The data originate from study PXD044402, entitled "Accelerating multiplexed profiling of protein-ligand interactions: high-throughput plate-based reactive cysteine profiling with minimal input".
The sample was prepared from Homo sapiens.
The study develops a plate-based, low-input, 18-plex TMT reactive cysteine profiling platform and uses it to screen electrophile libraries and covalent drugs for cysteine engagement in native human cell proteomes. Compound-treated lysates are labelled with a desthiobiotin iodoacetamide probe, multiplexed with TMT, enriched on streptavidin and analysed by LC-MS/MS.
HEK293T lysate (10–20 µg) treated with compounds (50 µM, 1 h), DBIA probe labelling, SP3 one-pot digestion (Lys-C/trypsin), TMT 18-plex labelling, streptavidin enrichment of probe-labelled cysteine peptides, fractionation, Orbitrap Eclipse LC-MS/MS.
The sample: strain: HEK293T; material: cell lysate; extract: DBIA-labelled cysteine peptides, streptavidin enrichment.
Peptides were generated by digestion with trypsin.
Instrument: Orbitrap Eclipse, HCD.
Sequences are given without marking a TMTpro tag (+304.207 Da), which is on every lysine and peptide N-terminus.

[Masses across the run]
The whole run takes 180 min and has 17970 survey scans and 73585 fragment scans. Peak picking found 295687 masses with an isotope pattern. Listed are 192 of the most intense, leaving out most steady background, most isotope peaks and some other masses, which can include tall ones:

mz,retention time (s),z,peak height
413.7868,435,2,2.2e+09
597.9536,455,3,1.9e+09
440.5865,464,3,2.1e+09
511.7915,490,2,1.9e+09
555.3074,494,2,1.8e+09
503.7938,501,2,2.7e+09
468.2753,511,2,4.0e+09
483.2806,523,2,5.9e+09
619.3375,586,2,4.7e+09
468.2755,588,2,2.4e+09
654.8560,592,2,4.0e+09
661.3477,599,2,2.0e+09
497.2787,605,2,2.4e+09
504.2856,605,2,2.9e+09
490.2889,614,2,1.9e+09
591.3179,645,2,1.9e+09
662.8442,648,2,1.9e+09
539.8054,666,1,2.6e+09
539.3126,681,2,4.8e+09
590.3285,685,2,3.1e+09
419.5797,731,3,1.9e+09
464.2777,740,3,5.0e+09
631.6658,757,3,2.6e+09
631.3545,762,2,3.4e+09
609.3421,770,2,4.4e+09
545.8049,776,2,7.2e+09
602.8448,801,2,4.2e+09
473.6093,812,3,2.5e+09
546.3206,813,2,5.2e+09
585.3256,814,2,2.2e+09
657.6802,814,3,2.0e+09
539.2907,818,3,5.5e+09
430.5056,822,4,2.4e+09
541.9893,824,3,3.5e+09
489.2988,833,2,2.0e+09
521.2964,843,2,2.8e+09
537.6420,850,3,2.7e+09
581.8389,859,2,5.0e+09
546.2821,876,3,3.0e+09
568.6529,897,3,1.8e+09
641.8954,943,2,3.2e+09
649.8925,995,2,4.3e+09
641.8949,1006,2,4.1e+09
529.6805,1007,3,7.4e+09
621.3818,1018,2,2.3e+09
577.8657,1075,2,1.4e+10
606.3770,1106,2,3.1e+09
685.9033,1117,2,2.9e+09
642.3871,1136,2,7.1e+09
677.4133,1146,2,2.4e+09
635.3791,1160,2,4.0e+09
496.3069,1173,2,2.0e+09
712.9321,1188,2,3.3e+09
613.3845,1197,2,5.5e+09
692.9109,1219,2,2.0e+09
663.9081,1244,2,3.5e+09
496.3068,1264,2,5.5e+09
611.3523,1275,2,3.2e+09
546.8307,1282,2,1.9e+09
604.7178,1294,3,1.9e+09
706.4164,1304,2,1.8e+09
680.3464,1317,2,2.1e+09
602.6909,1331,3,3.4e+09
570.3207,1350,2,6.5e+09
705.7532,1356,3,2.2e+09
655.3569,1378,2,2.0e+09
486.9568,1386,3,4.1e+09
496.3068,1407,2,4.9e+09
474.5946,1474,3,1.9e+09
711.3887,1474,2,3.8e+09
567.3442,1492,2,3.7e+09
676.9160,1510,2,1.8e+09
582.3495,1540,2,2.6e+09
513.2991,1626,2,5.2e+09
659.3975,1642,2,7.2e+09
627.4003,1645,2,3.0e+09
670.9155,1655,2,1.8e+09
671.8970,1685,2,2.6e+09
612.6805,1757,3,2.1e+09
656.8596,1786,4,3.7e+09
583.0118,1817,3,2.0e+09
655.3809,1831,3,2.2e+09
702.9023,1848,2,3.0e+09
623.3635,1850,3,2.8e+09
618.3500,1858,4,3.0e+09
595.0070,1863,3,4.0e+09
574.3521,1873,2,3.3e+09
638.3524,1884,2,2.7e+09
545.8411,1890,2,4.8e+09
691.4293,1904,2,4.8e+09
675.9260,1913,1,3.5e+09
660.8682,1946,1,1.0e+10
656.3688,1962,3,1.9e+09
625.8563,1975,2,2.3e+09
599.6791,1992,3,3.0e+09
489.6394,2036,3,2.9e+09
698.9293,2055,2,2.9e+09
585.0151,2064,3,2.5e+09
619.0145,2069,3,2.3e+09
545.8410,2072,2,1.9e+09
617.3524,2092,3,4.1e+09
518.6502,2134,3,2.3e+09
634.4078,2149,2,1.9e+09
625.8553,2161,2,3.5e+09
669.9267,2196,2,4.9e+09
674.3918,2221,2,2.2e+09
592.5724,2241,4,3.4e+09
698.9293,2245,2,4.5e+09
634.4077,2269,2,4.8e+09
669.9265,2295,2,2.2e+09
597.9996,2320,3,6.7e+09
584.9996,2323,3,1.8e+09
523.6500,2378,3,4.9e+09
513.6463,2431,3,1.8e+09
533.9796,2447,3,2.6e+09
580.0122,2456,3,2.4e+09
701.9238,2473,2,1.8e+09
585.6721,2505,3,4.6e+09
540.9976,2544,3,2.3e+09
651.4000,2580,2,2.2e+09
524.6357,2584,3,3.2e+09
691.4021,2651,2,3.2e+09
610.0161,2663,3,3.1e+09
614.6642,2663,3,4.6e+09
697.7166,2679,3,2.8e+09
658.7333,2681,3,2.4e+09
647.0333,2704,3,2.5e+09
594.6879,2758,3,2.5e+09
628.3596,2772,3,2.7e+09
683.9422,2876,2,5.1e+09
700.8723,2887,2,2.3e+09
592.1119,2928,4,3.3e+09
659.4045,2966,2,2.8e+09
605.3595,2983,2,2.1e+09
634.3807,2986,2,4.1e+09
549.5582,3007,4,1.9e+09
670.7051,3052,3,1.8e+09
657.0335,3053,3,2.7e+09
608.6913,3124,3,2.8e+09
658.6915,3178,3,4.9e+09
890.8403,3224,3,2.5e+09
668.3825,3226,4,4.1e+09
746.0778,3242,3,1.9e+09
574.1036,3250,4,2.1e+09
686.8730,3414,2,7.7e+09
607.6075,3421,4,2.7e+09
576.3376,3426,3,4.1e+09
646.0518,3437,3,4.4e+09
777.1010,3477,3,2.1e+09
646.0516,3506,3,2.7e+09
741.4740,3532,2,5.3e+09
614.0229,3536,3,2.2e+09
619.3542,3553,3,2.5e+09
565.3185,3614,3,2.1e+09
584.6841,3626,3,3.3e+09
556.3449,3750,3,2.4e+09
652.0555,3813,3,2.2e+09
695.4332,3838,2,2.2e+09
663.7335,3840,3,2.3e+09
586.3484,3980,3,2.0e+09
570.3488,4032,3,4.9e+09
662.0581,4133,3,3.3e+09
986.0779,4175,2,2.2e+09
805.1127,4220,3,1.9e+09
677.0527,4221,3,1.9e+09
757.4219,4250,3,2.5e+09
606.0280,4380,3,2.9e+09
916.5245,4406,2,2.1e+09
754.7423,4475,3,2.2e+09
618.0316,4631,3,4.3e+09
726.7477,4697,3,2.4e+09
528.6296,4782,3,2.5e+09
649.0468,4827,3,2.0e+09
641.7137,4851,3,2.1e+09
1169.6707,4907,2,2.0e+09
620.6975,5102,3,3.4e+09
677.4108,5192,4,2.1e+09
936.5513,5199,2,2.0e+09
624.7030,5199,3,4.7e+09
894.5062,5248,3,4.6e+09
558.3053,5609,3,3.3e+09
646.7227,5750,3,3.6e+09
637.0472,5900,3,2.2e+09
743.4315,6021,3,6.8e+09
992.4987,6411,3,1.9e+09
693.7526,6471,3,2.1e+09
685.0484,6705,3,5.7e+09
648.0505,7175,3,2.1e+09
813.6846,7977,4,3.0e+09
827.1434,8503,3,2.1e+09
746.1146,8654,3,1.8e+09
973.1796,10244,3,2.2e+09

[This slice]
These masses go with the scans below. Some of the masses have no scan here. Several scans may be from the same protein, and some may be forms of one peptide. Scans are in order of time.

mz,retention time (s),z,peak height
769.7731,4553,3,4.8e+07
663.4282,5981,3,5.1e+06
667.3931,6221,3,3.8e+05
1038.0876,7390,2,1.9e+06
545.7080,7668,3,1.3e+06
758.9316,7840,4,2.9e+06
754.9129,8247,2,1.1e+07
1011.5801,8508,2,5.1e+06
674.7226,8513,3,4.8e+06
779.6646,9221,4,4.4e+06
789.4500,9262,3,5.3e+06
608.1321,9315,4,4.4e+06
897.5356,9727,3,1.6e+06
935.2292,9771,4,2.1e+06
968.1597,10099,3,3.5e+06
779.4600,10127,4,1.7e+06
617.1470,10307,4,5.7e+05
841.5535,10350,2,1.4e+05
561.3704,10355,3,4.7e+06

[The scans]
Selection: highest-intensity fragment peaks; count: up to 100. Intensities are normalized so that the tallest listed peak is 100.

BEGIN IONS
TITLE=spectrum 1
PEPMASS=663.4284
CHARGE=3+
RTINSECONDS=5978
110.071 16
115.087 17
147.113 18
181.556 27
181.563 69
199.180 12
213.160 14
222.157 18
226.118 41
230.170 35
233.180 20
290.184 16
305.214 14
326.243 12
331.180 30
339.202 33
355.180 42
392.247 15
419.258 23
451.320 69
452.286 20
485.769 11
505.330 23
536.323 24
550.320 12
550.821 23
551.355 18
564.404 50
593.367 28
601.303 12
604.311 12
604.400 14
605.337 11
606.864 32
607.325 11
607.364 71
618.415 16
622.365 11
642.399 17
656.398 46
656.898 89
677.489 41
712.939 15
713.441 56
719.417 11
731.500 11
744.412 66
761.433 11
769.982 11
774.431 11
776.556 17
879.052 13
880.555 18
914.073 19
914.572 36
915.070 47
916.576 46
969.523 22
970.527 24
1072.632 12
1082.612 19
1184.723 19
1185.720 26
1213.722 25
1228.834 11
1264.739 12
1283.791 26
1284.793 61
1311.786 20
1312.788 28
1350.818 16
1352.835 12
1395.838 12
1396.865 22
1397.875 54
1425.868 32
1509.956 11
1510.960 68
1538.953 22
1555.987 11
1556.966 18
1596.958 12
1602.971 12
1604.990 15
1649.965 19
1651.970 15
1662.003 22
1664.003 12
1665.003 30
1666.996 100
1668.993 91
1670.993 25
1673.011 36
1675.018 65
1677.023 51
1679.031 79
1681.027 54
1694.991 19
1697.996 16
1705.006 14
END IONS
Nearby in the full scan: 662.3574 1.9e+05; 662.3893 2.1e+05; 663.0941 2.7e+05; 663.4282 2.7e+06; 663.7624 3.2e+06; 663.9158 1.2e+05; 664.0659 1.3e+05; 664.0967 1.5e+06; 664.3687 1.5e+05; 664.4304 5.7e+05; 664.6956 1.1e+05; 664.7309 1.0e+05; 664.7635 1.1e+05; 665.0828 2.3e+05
Likeliest peptide: NWRPQLLVLLK
Posterior probability: 0.99
Fragment ions:
- y1, 451.32
- y2, 564.40
- y3, 677.49
- y4, 776.56
- b1, 419.26
- b2, 605.34
- b3, 761.43
- b6²⁺, 550.32
- b7²⁺, 606.86
- b8, 1311.79
- b8²⁺, 656.40
- b9²⁺, 712.94
- b3-NH3, 744.41
- b5-NH3, 969.52
- b6-NH3, 1082.61
- a8, 1283.79
- whole tag, 305.21
- b5-NH3 iso1, 970.53
- b8 iso1, 1312.79

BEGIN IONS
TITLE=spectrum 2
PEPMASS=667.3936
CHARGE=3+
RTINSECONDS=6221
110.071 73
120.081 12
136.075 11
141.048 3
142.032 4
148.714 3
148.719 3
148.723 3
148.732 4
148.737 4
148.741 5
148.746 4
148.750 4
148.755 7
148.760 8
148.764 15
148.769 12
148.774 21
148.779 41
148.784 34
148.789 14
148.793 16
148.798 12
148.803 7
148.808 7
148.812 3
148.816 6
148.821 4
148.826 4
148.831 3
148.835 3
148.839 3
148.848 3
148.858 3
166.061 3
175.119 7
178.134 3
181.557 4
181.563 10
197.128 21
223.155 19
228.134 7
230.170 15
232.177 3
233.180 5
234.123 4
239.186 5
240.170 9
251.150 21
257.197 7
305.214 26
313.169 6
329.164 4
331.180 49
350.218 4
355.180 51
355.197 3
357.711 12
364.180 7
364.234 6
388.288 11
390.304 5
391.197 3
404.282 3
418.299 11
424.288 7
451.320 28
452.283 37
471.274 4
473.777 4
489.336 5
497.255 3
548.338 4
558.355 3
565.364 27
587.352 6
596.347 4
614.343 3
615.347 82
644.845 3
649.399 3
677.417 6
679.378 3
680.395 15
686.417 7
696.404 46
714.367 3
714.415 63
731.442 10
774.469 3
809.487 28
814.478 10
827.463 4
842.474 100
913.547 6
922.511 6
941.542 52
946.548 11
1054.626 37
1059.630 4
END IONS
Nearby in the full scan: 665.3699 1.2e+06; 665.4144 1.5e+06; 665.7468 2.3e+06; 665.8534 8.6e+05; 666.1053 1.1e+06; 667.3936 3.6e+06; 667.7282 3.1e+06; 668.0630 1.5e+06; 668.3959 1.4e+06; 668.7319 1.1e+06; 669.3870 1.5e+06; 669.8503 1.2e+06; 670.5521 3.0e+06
Likeliest peptide: FYVQVLHLMNK
Posterior probability: 0.99
Fragment ions:
- y1, 451.32
- y2, 565.36
- y3, 696.40
- y4, 809.49
- y5, 946.55
- y5²⁺, 473.78
- y6, 1059.63
- b1, 452.28
- b2, 615.35
- b3, 714.42
- b4, 842.47
- b5, 941.54
- b6, 1054.63
- b7²⁺, 596.35
- y2-NH3, 548.34
- y3-NH3, 679.38
- a1, 424.29
- a2, 587.35
- a3, 686.42
- a4, 814.48
- a5, 913.55
- int. LH-CO, 223.16
- int. VQ, 228.13
- int. LH, 251.15
- int. VLH, 350.22
- int. LHL, 364.23
- int. YVQ, 391.20
- immonium H, 110.07
- immonium F, 120.08
- immonium Y, 136.08
- whole tag, 305.21

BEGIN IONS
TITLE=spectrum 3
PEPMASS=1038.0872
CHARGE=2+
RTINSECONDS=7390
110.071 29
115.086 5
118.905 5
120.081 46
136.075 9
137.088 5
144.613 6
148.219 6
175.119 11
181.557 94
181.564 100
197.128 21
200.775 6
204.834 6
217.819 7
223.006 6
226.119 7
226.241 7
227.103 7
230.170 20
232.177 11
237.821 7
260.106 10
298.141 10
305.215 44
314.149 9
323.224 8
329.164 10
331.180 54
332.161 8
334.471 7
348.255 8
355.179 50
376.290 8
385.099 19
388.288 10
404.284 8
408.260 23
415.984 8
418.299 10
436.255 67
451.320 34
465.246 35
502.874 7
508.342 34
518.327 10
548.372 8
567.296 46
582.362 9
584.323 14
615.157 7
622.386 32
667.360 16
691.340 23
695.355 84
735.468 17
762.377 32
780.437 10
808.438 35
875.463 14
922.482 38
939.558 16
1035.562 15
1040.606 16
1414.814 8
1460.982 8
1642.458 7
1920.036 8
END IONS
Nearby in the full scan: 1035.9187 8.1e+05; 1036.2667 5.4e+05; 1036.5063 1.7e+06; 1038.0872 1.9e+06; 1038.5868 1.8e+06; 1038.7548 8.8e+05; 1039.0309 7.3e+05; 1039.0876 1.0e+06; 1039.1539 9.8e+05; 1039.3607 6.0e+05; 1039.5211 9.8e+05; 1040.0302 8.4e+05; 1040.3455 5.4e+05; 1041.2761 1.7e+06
Likeliest peptide: MMQINLTGFLNGK
Posterior probability: 0.99
Fragment ions:
- y1, 451.32
- y2, 508.34
- y3, 622.39
- y4, 735.47
- y6, 939.56
- y7, 1040.61
- b1, 436.26
- b2, 567.30
- b3, 695.36
- b4, 808.44
- b5, 922.48
- b6, 1035.56
- a1, 408.26
- a3, 667.36
- a4, 780.44
- immonium F, 120.08
- whole tag, 305.22

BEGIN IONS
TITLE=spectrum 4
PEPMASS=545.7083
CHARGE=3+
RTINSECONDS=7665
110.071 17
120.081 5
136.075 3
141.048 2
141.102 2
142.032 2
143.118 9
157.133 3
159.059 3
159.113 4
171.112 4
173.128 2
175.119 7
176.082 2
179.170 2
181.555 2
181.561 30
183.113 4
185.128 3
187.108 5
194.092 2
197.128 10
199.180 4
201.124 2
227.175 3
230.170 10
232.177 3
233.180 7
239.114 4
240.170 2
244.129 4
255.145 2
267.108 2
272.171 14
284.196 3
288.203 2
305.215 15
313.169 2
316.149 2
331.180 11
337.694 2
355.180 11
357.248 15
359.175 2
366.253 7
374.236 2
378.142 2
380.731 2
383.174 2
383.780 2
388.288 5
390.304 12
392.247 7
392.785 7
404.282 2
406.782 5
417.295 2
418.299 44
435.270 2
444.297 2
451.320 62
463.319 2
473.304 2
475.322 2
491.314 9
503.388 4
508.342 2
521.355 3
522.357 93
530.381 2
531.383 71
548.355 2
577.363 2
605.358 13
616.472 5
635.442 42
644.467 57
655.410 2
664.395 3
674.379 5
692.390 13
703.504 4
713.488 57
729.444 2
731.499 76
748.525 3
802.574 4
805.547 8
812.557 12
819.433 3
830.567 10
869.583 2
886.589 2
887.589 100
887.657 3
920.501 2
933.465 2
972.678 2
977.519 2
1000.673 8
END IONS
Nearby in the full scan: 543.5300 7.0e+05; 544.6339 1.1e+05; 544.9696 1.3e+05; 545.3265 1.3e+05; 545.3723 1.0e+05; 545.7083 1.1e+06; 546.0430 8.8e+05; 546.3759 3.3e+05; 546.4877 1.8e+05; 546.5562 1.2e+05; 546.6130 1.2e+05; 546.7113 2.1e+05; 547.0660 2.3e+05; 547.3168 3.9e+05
Likeliest peptide: LLLSVGILAK
Posterior probability: 0.99
Fragment ions:
- y1, 451.32
- y2, 522.36
- y3, 635.44
- y4, 748.53
- y5, 805.55
- b1, 418.30
- b2, 531.38
- b3, 644.47
- b4, 731.50
- b5, 830.57
- b6, 887.59
- b7, 1000.67
- y4-NH3²⁺, 366.25
- y6-NH3²⁺, 444.30
- b4-H2O, 713.49
- b5-H2O, 812.56
- b6-H2O, 869.58
- a1, 390.30
- a2, 503.39
- a3, 616.47
- a4, 703.50
- a5, 802.57
- a7, 972.68
- int. GI-CO, 143.12
- int. LA-CO, 157.13
- int. SV-CO, 159.11
- int. GI, 171.11
- int. LS-CO, 173.13
- int. LS-H2O, 183.11
- int. LA, 185.13
- int. SV, 187.11
- int. LL-CO, 199.18
- int. LS, 201.12
- int. LL, 227.18
- int. SVG, 244.13
- int. GIL, 284.20
- whole tag, 305.22

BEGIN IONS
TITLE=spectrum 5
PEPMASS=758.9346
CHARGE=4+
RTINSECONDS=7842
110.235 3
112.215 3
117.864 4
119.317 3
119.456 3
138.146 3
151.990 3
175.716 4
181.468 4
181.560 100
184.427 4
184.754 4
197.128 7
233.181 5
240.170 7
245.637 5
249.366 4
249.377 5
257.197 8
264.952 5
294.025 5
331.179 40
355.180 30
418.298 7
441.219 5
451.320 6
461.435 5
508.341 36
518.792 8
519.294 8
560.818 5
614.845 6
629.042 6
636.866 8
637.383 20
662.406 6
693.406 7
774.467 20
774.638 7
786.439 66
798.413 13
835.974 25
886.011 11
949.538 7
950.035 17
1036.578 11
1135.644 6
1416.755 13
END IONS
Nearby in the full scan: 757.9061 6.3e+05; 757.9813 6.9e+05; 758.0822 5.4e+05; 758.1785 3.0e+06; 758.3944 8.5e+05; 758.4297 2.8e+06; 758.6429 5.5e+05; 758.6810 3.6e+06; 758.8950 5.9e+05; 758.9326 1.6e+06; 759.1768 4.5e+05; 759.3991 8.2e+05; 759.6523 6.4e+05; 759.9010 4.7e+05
Likeliest peptide: DWSKVVLAYEPVWAIGTGK isolated at M+1
Posterior probability: 0.65
Fragment ions:
- y1, 451.32
- y2, 508.34
- y7, 1036.58
- y7²⁺, 518.79
- y8, 1135.64
- y12²⁺, 798.41
- b6²⁺, 662.41
- b9²⁺, 835.97
- y7²⁺ iso1, 519.29

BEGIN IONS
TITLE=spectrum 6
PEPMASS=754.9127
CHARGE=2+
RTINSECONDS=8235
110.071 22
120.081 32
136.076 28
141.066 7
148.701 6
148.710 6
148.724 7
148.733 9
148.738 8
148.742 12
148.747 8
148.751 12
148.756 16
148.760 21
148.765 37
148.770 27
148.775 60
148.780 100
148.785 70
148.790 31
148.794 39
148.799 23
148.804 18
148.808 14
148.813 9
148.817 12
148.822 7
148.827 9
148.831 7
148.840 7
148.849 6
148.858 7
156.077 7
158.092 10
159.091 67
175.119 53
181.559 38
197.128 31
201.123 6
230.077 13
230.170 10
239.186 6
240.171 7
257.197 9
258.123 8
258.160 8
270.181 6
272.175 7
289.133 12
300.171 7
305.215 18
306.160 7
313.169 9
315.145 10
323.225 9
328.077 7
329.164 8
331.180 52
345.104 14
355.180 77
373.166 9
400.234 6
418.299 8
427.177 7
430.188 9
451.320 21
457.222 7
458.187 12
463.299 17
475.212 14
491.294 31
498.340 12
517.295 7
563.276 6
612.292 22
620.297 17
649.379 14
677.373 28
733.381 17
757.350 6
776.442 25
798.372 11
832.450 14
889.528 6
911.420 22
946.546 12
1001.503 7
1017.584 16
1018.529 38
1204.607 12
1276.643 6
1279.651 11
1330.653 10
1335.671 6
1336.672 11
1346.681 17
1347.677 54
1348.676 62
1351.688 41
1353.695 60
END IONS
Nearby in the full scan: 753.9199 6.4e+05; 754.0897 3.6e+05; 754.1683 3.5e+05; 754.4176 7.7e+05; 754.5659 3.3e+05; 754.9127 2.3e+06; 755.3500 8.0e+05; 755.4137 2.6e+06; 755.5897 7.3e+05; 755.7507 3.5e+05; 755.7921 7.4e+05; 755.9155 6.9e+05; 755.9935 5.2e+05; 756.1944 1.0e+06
Likeliest peptide: WWVLGAWMR
Posterior probability: 0.99
Fragment ions:
- y1, 175.12
- y2, 306.16
- y4, 563.28
- y5, 620.30
- y6, 733.38
- y7, 832.45
- y8, 1018.53
- b1, 491.29
- b2, 677.37
- b3, 776.44
- b4, 889.53
- b5, 946.55
- b6, 1017.58
- y1-NH3, 158.09
- y2-NH3, 289.13
- y3-NH3, 475.21
- y8-NH3, 1001.50
- a1, 463.30
- a2, 649.38
- int. VLG, 270.18
- int. GAW, 315.15
- immonium W, 159.09
- whole tag, 305.22

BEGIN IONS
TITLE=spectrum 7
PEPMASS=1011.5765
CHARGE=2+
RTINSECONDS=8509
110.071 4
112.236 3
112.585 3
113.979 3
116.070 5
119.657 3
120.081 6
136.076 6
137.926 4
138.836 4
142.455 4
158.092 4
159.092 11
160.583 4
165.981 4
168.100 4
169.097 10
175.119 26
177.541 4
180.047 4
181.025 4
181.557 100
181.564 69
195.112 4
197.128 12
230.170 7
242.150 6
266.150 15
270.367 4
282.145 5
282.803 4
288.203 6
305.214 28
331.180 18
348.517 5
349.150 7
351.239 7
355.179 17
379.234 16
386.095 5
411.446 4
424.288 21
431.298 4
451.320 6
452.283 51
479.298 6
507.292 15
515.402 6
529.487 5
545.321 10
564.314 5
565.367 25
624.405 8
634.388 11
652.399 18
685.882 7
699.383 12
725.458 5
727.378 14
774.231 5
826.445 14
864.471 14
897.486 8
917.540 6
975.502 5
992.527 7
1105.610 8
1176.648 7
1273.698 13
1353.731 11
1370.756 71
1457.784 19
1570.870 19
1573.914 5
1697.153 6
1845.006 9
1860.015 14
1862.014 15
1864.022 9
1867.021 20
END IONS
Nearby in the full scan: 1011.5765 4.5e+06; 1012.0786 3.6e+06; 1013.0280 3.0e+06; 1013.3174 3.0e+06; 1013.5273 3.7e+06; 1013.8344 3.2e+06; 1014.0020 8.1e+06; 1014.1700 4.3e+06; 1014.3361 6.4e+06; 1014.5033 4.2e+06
Likeliest peptide: FLSPPALQGYVAWLR
Posterior probability: 0.99
Fragment ions:
- y1, 175.12
- y2, 288.20
- y4, 545.32
- y7, 864.47
- y8, 992.53
- y9, 1105.61
- y10, 1176.65
- y11, 1273.70
- y12, 1370.76
- y12²⁺, 685.88
- y13, 1457.78
- y14, 1570.87
- b1, 452.28
- b2, 565.37
- b3, 652.40
- b6, 917.54
- y1-NH3, 158.09
- y8-NH3, 975.50
- y12-NH3, 1353.73
- b3-H2O, 634.39
- a1, 424.29
- a3, 624.41
- int. PA, 169.10
- int. PP, 195.11
- int. LQ, 242.15
- int. PPA, 266.15
- int. SPP, 282.15
- int. QGY, 349.15
- int. PPAL, 379.23
- int. PPALQ, 507.29
- int. PPALQG, 564.31
- immonium F, 120.08
- immonium Y, 136.08
- immonium W, 159.09
- whole tag, 305.21

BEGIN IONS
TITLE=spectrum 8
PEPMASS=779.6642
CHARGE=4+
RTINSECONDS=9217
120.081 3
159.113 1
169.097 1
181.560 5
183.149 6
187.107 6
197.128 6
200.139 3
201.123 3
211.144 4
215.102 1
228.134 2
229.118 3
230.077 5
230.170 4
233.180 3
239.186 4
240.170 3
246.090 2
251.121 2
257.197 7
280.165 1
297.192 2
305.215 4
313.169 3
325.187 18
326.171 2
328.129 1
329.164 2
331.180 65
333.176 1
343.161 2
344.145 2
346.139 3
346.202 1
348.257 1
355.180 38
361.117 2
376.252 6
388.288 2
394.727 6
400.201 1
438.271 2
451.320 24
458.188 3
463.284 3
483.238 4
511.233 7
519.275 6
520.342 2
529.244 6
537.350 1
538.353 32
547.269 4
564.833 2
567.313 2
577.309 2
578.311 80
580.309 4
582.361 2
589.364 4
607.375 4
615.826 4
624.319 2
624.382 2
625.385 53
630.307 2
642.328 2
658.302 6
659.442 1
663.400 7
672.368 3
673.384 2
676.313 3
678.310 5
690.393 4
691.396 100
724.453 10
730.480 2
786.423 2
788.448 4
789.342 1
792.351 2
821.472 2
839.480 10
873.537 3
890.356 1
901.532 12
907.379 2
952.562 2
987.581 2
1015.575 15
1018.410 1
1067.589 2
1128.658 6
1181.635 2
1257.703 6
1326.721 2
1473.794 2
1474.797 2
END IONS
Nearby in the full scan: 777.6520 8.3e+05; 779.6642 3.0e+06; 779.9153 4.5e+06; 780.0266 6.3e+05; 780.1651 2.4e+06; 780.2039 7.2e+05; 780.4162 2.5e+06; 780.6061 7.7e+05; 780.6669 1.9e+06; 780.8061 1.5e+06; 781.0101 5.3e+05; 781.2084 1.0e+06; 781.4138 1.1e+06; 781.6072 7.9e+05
Likeliest peptide: VLAAALGDLHAAN(+0.98)QM(+15.99)EEFAVEYK
Posterior probability: 0.40
Runners-up: VLAAALGDLHAANQ(+0.98)M(+15.99)EEFAVEYK (prob. 0.10); VLAAALGDLHAANQM(+15.99)EEFAVEYK isolated at M+1 (prob. 0.10); ASFNHFDKDHGGALGPEEFK (prob. 0.05)
Fragment ions (first sequence):
- y1, 451.32
- b4, 659.44
- b5, 730.48
- b10-H2O²⁺, 624.38
- immonium F, 120.08
- whole tag, 305.22

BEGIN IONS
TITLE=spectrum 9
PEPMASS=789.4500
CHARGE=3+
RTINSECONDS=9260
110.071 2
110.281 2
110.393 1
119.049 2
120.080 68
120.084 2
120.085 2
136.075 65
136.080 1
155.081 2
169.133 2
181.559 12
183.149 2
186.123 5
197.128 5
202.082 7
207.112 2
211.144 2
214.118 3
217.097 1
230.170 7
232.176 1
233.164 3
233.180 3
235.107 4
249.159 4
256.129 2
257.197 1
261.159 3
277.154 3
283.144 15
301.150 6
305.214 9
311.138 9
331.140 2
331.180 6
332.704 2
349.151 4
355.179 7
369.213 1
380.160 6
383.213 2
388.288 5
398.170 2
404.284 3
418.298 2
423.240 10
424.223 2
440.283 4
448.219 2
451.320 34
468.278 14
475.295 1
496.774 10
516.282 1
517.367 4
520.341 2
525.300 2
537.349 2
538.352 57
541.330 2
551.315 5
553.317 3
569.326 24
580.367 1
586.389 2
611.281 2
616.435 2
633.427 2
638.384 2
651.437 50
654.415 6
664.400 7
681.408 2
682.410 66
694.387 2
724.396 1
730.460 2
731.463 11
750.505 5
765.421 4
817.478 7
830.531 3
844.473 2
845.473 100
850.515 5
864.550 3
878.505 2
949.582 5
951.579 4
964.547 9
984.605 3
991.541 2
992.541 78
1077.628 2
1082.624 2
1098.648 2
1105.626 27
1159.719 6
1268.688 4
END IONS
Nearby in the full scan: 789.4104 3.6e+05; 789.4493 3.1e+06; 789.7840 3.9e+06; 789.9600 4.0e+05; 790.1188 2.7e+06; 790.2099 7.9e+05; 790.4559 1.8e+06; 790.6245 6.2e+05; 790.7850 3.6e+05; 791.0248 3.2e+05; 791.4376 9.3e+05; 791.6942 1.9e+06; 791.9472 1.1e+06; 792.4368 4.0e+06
Likeliest peptide: YTIYFIYFSNVISK
Posterior probability: 0.99
Fragment ions:
- y1, 451.32
- y2, 538.35
- y3, 651.44
- y4, 750.51
- y5, 864.55
- y6, 951.58
- y7, 1098.65
- b1, 468.28
- b2, 569.33
- b3, 682.41
- b4, 845.47
- b5, 992.54
- b6, 1105.63
- b7, 1268.69
- y2-H2O, 520.34
- y3-H2O, 633.43
- b2-H2O, 551.32
- b3-H2O, 664.40
- a1, 440.28
- a2, 541.33
- a3, 654.42
- a4, 817.48
- a5, 964.55
- a6, 1077.63
- int. NV-CO, 186.12
- int. SN, 202.08
- int. FS-CO, 207.11
- int. NV, 214.12
- int. FS-H2O, 217.10
- int. FI-CO, 233.16
- int. FS, 235.11
- int. IY-CO, 249.16
- int. FI, 261.16
- int. IY, 277.15
- int. YF-CO, 283.14
- int. SNV, 301.15
- int. YF, 311.14
- int. FSN-H2O, 331.14
- int. FSN, 349.15
- int. YFS-H2O, 380.16
- int. YFS, 398.17
- int. IYF, 424.22
- int. FSNV, 448.22
- immonium F, 120.08
- immonium Y, 136.08
- whole tag, 305.21

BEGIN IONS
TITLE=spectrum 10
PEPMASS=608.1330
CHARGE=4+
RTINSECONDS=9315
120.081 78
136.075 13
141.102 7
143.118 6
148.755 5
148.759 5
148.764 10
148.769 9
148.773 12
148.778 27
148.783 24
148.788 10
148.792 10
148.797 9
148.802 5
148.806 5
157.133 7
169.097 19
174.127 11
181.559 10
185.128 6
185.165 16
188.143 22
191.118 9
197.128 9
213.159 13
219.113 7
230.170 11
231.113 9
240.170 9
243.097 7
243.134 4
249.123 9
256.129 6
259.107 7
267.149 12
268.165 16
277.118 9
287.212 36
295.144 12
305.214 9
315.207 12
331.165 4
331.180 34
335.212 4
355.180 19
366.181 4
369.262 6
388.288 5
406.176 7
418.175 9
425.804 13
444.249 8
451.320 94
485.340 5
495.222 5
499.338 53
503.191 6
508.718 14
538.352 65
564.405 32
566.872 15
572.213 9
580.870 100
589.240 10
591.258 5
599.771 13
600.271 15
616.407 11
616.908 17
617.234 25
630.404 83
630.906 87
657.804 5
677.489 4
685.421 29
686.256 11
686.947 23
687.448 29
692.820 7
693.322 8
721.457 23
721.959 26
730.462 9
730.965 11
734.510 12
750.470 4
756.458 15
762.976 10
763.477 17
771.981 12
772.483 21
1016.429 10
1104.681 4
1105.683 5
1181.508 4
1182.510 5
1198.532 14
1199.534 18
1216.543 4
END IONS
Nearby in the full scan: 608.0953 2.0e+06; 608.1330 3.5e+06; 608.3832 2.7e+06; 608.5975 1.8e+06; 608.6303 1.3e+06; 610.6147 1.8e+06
Likeliest peptide: KLFYVLSTLAFSK
Posterior probability: 0.95
Fragment ions:
- y1, 451.32
- y2, 538.35
- y3, 685.42
- y4, 756.46
- b1²⁺, 369.26
- b2²⁺, 425.80
- b3²⁺, 499.34
- b4²⁺, 580.87
- b5²⁺, 630.40
- b6²⁺, 686.95
- b7²⁺, 730.46
- b7-H2O²⁺, 721.46
- b8-H2O²⁺, 771.98
- int. LA-CO, 157.13
- int. LA, 185.13
- int. VL-CO, 185.17
- int. AF-CO, 191.12
- int. VL, 213.16
- int. AF, 219.11
- immonium F, 120.08
- immonium Y, 136.08
- whole tag, 305.21
- b5²⁺ iso1, 630.91
- b6²⁺ iso1, 687.45
- b7-H2O²⁺ iso1, 721.96
- b7²⁺ iso1, 730.97
- b8-H2O²⁺ iso1, 772.48

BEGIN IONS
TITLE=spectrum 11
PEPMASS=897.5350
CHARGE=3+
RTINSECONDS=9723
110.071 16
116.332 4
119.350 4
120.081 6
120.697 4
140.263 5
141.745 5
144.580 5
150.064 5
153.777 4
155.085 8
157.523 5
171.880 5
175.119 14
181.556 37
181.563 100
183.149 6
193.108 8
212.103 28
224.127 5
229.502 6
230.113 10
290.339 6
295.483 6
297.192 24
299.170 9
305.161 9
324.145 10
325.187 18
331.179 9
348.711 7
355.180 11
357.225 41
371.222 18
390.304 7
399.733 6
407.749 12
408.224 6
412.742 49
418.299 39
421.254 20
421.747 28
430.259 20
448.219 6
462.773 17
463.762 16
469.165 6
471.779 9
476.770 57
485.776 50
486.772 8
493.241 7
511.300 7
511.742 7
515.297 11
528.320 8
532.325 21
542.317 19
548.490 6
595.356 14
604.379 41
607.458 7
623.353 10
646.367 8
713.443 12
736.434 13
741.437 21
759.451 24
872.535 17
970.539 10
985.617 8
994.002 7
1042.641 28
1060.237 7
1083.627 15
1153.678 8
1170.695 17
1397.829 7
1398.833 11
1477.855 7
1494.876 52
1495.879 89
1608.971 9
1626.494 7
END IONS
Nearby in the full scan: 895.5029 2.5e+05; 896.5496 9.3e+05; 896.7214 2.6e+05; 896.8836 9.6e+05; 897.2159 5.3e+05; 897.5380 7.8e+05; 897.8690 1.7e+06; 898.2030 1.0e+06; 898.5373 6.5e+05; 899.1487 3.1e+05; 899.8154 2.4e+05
Likeliest peptide: IWHTQLLPGGLQGLILNPIFR
Posterior probability: 0.99
Fragment ions:
- y1, 175.12
- y4, 532.33
- y5, 646.37
- y6, 759.45
- y7, 872.54
- y8, 985.62
- y9, 1042.64
- y10, 1170.70
- y13, 1397.83
- y14, 1494.88
- b1, 418.30
- b2, 604.38
- b3, 741.44
- b3²⁺, 371.22
- b4²⁺, 421.75
- b5, 970.54
- b5²⁺, 485.78
- b6, 1083.63
- b6²⁺, 542.32
- y2-NH3, 305.16
- y4-NH3, 515.30
- y10-NH3, 1153.68
- y14-NH3, 1477.86
- b4-H2O²⁺, 412.74
- b5-H2O²⁺, 476.77
- a1, 390.30
- a3, 713.44
- int. PG, 155.09
- int. NP, 212.10
- int. TQ, 230.11
- int. GLQ, 299.17
- int. WH, 324.15
- int. LNP, 325.19
- immonium H, 110.07
- immonium F, 120.08
- y13 iso1, 1398.83
- y14 iso1, 1495.88

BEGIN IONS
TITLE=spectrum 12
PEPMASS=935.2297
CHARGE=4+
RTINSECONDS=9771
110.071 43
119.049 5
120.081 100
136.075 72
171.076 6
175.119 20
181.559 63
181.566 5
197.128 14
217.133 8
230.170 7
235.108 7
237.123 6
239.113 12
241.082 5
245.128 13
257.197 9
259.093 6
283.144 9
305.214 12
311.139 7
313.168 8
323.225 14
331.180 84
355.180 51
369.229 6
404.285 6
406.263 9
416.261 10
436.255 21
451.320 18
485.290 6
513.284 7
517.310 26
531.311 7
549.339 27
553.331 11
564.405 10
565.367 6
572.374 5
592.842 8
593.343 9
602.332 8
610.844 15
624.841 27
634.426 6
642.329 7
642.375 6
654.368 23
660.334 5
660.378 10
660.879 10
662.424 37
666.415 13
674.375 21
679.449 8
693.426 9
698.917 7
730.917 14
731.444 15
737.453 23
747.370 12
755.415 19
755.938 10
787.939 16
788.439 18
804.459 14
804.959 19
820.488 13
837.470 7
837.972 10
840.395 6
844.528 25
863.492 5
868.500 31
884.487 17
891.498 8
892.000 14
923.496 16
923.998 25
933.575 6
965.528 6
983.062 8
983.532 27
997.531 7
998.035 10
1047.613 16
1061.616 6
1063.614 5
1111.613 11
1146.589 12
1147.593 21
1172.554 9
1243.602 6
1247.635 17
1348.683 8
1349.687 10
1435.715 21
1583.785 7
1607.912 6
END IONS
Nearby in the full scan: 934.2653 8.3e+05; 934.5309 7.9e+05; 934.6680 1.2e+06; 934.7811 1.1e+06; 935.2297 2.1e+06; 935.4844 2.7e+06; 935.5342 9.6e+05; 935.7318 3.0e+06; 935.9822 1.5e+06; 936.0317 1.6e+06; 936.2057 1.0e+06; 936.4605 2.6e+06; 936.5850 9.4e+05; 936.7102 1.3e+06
Likeliest peptide: TFLAM(+15.99)LNHVLNVDGFYFSTTYDLTHTLQR
Posterior probability: 0.99
Fragment ions:
- y1, 175.12
- y3, 416.26
- y4, 517.31
- y5, 654.37
- y6, 755.42
- y7, 868.50
- y8, 983.53
- y9, 1146.59
- y10, 1247.64
- y11, 1348.68
- y12, 1435.72
- b1, 406.26
- b2, 553.33
- b3, 666.42
- b4, 737.45
- b5, 884.49
- b7, 1111.61
- b8²⁺, 624.84
- b9²⁺, 674.38
- b10²⁺, 730.92
- b11²⁺, 787.94
- b12²⁺, 837.47
- b14²⁺, 923.50
- b5-CH4SO, 820.49
- b6-CH4SO, 933.58
- b7-CH4SO, 1047.61
- immonium H, 110.07
- immonium F, 120.08
- immonium Y, 136.08
- whole tag, 305.21
- b11²⁺ iso1, 788.44
- b12²⁺ iso1, 837.97
- b14²⁺ iso1, 924.00
- y11 iso1, 1349.69

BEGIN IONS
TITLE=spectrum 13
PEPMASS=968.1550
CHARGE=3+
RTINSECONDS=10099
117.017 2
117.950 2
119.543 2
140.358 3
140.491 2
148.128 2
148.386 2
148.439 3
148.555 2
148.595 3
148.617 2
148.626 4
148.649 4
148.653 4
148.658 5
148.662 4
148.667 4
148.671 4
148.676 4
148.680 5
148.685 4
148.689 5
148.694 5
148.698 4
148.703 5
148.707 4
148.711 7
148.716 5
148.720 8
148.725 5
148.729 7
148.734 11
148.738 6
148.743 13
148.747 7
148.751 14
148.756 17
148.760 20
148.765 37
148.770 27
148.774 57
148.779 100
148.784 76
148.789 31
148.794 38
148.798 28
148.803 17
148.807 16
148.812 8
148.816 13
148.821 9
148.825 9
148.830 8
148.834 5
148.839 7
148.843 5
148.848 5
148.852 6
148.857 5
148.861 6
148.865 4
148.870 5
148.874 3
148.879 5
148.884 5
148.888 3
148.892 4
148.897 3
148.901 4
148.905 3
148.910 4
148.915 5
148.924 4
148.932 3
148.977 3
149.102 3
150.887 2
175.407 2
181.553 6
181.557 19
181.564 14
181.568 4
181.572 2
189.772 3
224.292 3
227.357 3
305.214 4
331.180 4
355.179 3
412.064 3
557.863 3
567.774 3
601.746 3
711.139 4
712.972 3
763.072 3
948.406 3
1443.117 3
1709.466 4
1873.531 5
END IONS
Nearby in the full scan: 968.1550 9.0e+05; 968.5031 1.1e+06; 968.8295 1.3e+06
Likeliest peptide: not identified

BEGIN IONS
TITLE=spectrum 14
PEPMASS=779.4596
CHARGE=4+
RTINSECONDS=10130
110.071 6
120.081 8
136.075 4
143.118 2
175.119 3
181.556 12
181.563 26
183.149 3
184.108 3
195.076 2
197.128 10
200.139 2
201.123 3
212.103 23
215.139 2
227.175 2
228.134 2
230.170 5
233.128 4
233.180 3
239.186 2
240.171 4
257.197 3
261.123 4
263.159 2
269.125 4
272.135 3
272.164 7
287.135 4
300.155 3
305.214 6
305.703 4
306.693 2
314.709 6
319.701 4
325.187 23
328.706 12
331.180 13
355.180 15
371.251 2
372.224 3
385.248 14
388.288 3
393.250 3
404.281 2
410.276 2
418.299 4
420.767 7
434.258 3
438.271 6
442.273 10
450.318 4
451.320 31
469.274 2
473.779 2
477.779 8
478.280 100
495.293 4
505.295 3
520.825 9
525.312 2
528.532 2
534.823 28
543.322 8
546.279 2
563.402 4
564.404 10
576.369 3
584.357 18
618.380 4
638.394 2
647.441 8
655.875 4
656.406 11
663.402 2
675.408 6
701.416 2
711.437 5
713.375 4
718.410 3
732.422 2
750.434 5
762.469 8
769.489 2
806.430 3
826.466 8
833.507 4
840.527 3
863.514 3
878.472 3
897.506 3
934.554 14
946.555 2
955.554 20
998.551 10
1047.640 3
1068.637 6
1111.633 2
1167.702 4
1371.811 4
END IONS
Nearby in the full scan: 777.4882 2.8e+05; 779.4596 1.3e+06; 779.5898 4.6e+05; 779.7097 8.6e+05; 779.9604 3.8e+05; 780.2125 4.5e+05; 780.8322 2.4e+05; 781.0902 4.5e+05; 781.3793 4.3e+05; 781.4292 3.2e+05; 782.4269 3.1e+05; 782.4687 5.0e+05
Likeliest peptide: HTILADIVISAAGIPNLITADM(+15.99)IK
Posterior probability: 0.99
Fragment ions:
- y1, 451.32
- y2, 564.40
- y3, 711.44
- y4, 826.47
- y5, 897.51
- y6, 998.55
- y7, 1111.63
- y10²⁺, 718.41
- b1, 442.27
- b2, 543.32
- b2²⁺, 272.16
- b3, 656.41
- b3²⁺, 328.71
- b4, 769.49
- b4²⁺, 385.25
- b5, 840.53
- b5²⁺, 420.77
- b6, 955.55
- b6²⁺, 478.28
- b7, 1068.64
- b7²⁺, 534.82
- b8, 1167.70
- b8²⁺, 584.36
- y3-CH4SO, 647.44
- y4-CH4SO, 762.47
- y5-CH4SO, 833.51
- y6-CH4SO, 934.55
- y7-CH4SO, 1047.64
- y10-CH4SO, 1371.81
- b2-H2O, 525.31
- b2-H2O²⁺, 263.16
- b3-H2O, 638.39
- b3-H2O²⁺, 319.70
- b6-H2O²⁺, 469.27
- b10-H2O²⁺, 675.41
- int. PN-CO, 184.11
- int. TI-H2O, 197.13
- int. NL-CO, 200.14
- int. IS, 201.12
- int. PN, 212.10
- int. TI, 215.14
- int. IL, 227.18
- int. NL, 228.13
- int. M(+15.99)I-CO, 233.13
- int. M(+15.99)I, 261.12
- int. SAAG, 287.14
- int. LAD, 300.16
- int. IPN, 325.19
- int. IPNL, 438.27
- immonium H, 110.07
- whole tag, 305.21

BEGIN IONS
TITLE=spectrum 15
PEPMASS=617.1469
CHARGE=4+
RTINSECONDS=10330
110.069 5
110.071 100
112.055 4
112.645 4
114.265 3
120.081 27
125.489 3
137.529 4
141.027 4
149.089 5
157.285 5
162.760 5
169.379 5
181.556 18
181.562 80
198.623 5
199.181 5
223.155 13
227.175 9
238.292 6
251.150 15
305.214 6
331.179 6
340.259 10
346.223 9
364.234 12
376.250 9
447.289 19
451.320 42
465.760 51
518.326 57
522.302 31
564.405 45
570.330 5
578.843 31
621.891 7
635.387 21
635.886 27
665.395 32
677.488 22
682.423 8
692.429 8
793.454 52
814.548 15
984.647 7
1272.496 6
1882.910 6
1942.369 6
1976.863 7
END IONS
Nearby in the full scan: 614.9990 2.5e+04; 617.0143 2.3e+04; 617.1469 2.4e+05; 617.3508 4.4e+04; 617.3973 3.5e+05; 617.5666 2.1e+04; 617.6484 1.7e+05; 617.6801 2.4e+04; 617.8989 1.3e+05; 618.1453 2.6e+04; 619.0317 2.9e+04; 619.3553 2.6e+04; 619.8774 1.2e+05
Likeliest peptide: AAAFQHLLLLVGIHLLK
Posterior probability: 0.99
Fragment ions:
- y1, 451.32
- y2, 564.41
- y3, 677.49
- y4, 814.55
- y6, 984.65
- b1, 376.25
- b2, 447.29
- b3, 518.33
- b4, 665.40
- b5, 793.45
- b6²⁺, 465.76
- b7²⁺, 522.30
- b8²⁺, 578.84
- b9²⁺, 635.39
- b8-NH3²⁺, 570.33
- int. LL-CO, 199.18
- int. HL-CO, 223.16
- int. LL, 227.18
- int. HL, 251.15
- int. LLL, 340.26
- int. HLL, 364.23
- immonium H, 110.07
- immonium F, 120.08
- whole tag, 305.21
- b9²⁺ iso1, 635.89

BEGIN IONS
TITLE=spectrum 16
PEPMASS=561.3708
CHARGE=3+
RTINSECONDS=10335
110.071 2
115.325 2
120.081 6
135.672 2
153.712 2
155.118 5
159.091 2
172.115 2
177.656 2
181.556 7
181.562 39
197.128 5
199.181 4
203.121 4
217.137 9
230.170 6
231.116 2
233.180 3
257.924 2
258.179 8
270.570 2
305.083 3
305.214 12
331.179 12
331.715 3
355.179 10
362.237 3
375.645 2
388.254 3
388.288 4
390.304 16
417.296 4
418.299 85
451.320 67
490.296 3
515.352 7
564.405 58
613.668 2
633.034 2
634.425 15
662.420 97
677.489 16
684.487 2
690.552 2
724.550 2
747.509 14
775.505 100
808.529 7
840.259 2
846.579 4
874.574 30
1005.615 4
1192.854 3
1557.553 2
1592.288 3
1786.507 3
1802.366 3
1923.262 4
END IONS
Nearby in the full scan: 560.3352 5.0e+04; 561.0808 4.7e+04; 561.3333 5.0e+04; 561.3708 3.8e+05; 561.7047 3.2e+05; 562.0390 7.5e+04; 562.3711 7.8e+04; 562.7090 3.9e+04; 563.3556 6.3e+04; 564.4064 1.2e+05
Likeliest peptide: LPFLVMIIK
Posterior probability: 0.99
Fragment ions:
- y1, 451.32
- y2, 564.41
- y3, 677.49
- y4, 808.53
- b1, 418.30
- b2, 515.35
- b3, 662.42
- b4, 775.51
- b5, 874.57
- b6, 1005.62
- a1, 390.30
- a3, 634.43
- a4, 747.51
- a5, 846.58
- int. VM-CO, 203.12
- int. VM, 231.12
- immonium F, 120.08
- whole tag, 305.21

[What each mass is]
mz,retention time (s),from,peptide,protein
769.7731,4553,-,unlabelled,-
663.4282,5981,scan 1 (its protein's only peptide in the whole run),NWRPQLLVLLK,SLC12A6 (or a close relative) (rests on one peptide)
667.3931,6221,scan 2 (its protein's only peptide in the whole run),FYVQVLHLMNK,RNPC3 (rests on one peptide)
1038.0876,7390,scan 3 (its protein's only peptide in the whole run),MMQINLTGFLNGK,SRRM1 (rests on one peptide)
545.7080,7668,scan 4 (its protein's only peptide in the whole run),LLLSVGILAK,SLC35A1 (rests on one peptide)
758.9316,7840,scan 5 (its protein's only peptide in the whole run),DWSKVVLAYEPVWAIGTGK isolated at M+1 (uncertain),"TPI1, if the peptide is right (rests on one peptide)"
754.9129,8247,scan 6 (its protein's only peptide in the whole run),WWVLGAWMR,TIMM29 (rests on one peptide)
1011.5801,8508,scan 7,FLSPPALQGYVAWLR,MYBBP1A
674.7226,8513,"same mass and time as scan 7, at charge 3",FLSPPALQGYVAWLR,MYBBP1A
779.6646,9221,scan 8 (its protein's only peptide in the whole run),VLAAALGDLHAAN(+0.98)QM(+15.99)EEFAVEYK (only a guess),"DNAH3, if the peptide is right (rests on one peptide)"
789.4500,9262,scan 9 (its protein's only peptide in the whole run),YTIYFIYFSNVISK,VPS45 (rests on one peptide)
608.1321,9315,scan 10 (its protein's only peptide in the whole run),KLFYVLSTLAFSK,FANCD2 (rests on one peptide)
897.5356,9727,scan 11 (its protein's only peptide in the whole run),IWHTQLLPGGLQGLILNPIFR,GTF2H4 (rests on one peptide)
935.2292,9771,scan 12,TFLAM(+15.99)LNHVLNVDGFYFSTTYDLTHTLQR,SACM1L
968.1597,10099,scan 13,unlabelled,-
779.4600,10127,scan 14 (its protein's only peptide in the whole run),HTILADIVISAAGIPNLITADM(+15.99)IK,MTHFD2 (rests on one peptide)
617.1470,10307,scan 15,AAAFQHLLLLVGIHLLK,MYBBP1A
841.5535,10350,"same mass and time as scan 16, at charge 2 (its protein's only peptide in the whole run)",LPFLVMIIK,CFAP20 (rests on one peptide)
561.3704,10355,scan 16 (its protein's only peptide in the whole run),LPFLVMIIK,CFAP20 (rests on one peptide)

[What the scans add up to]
- Scans 7 and 15: 2 peptides of Myb-binding protein 1A (MYBBP1A, Q9BQG0). These scans cover residues 397-411 and 592-608 of its 1328 residues.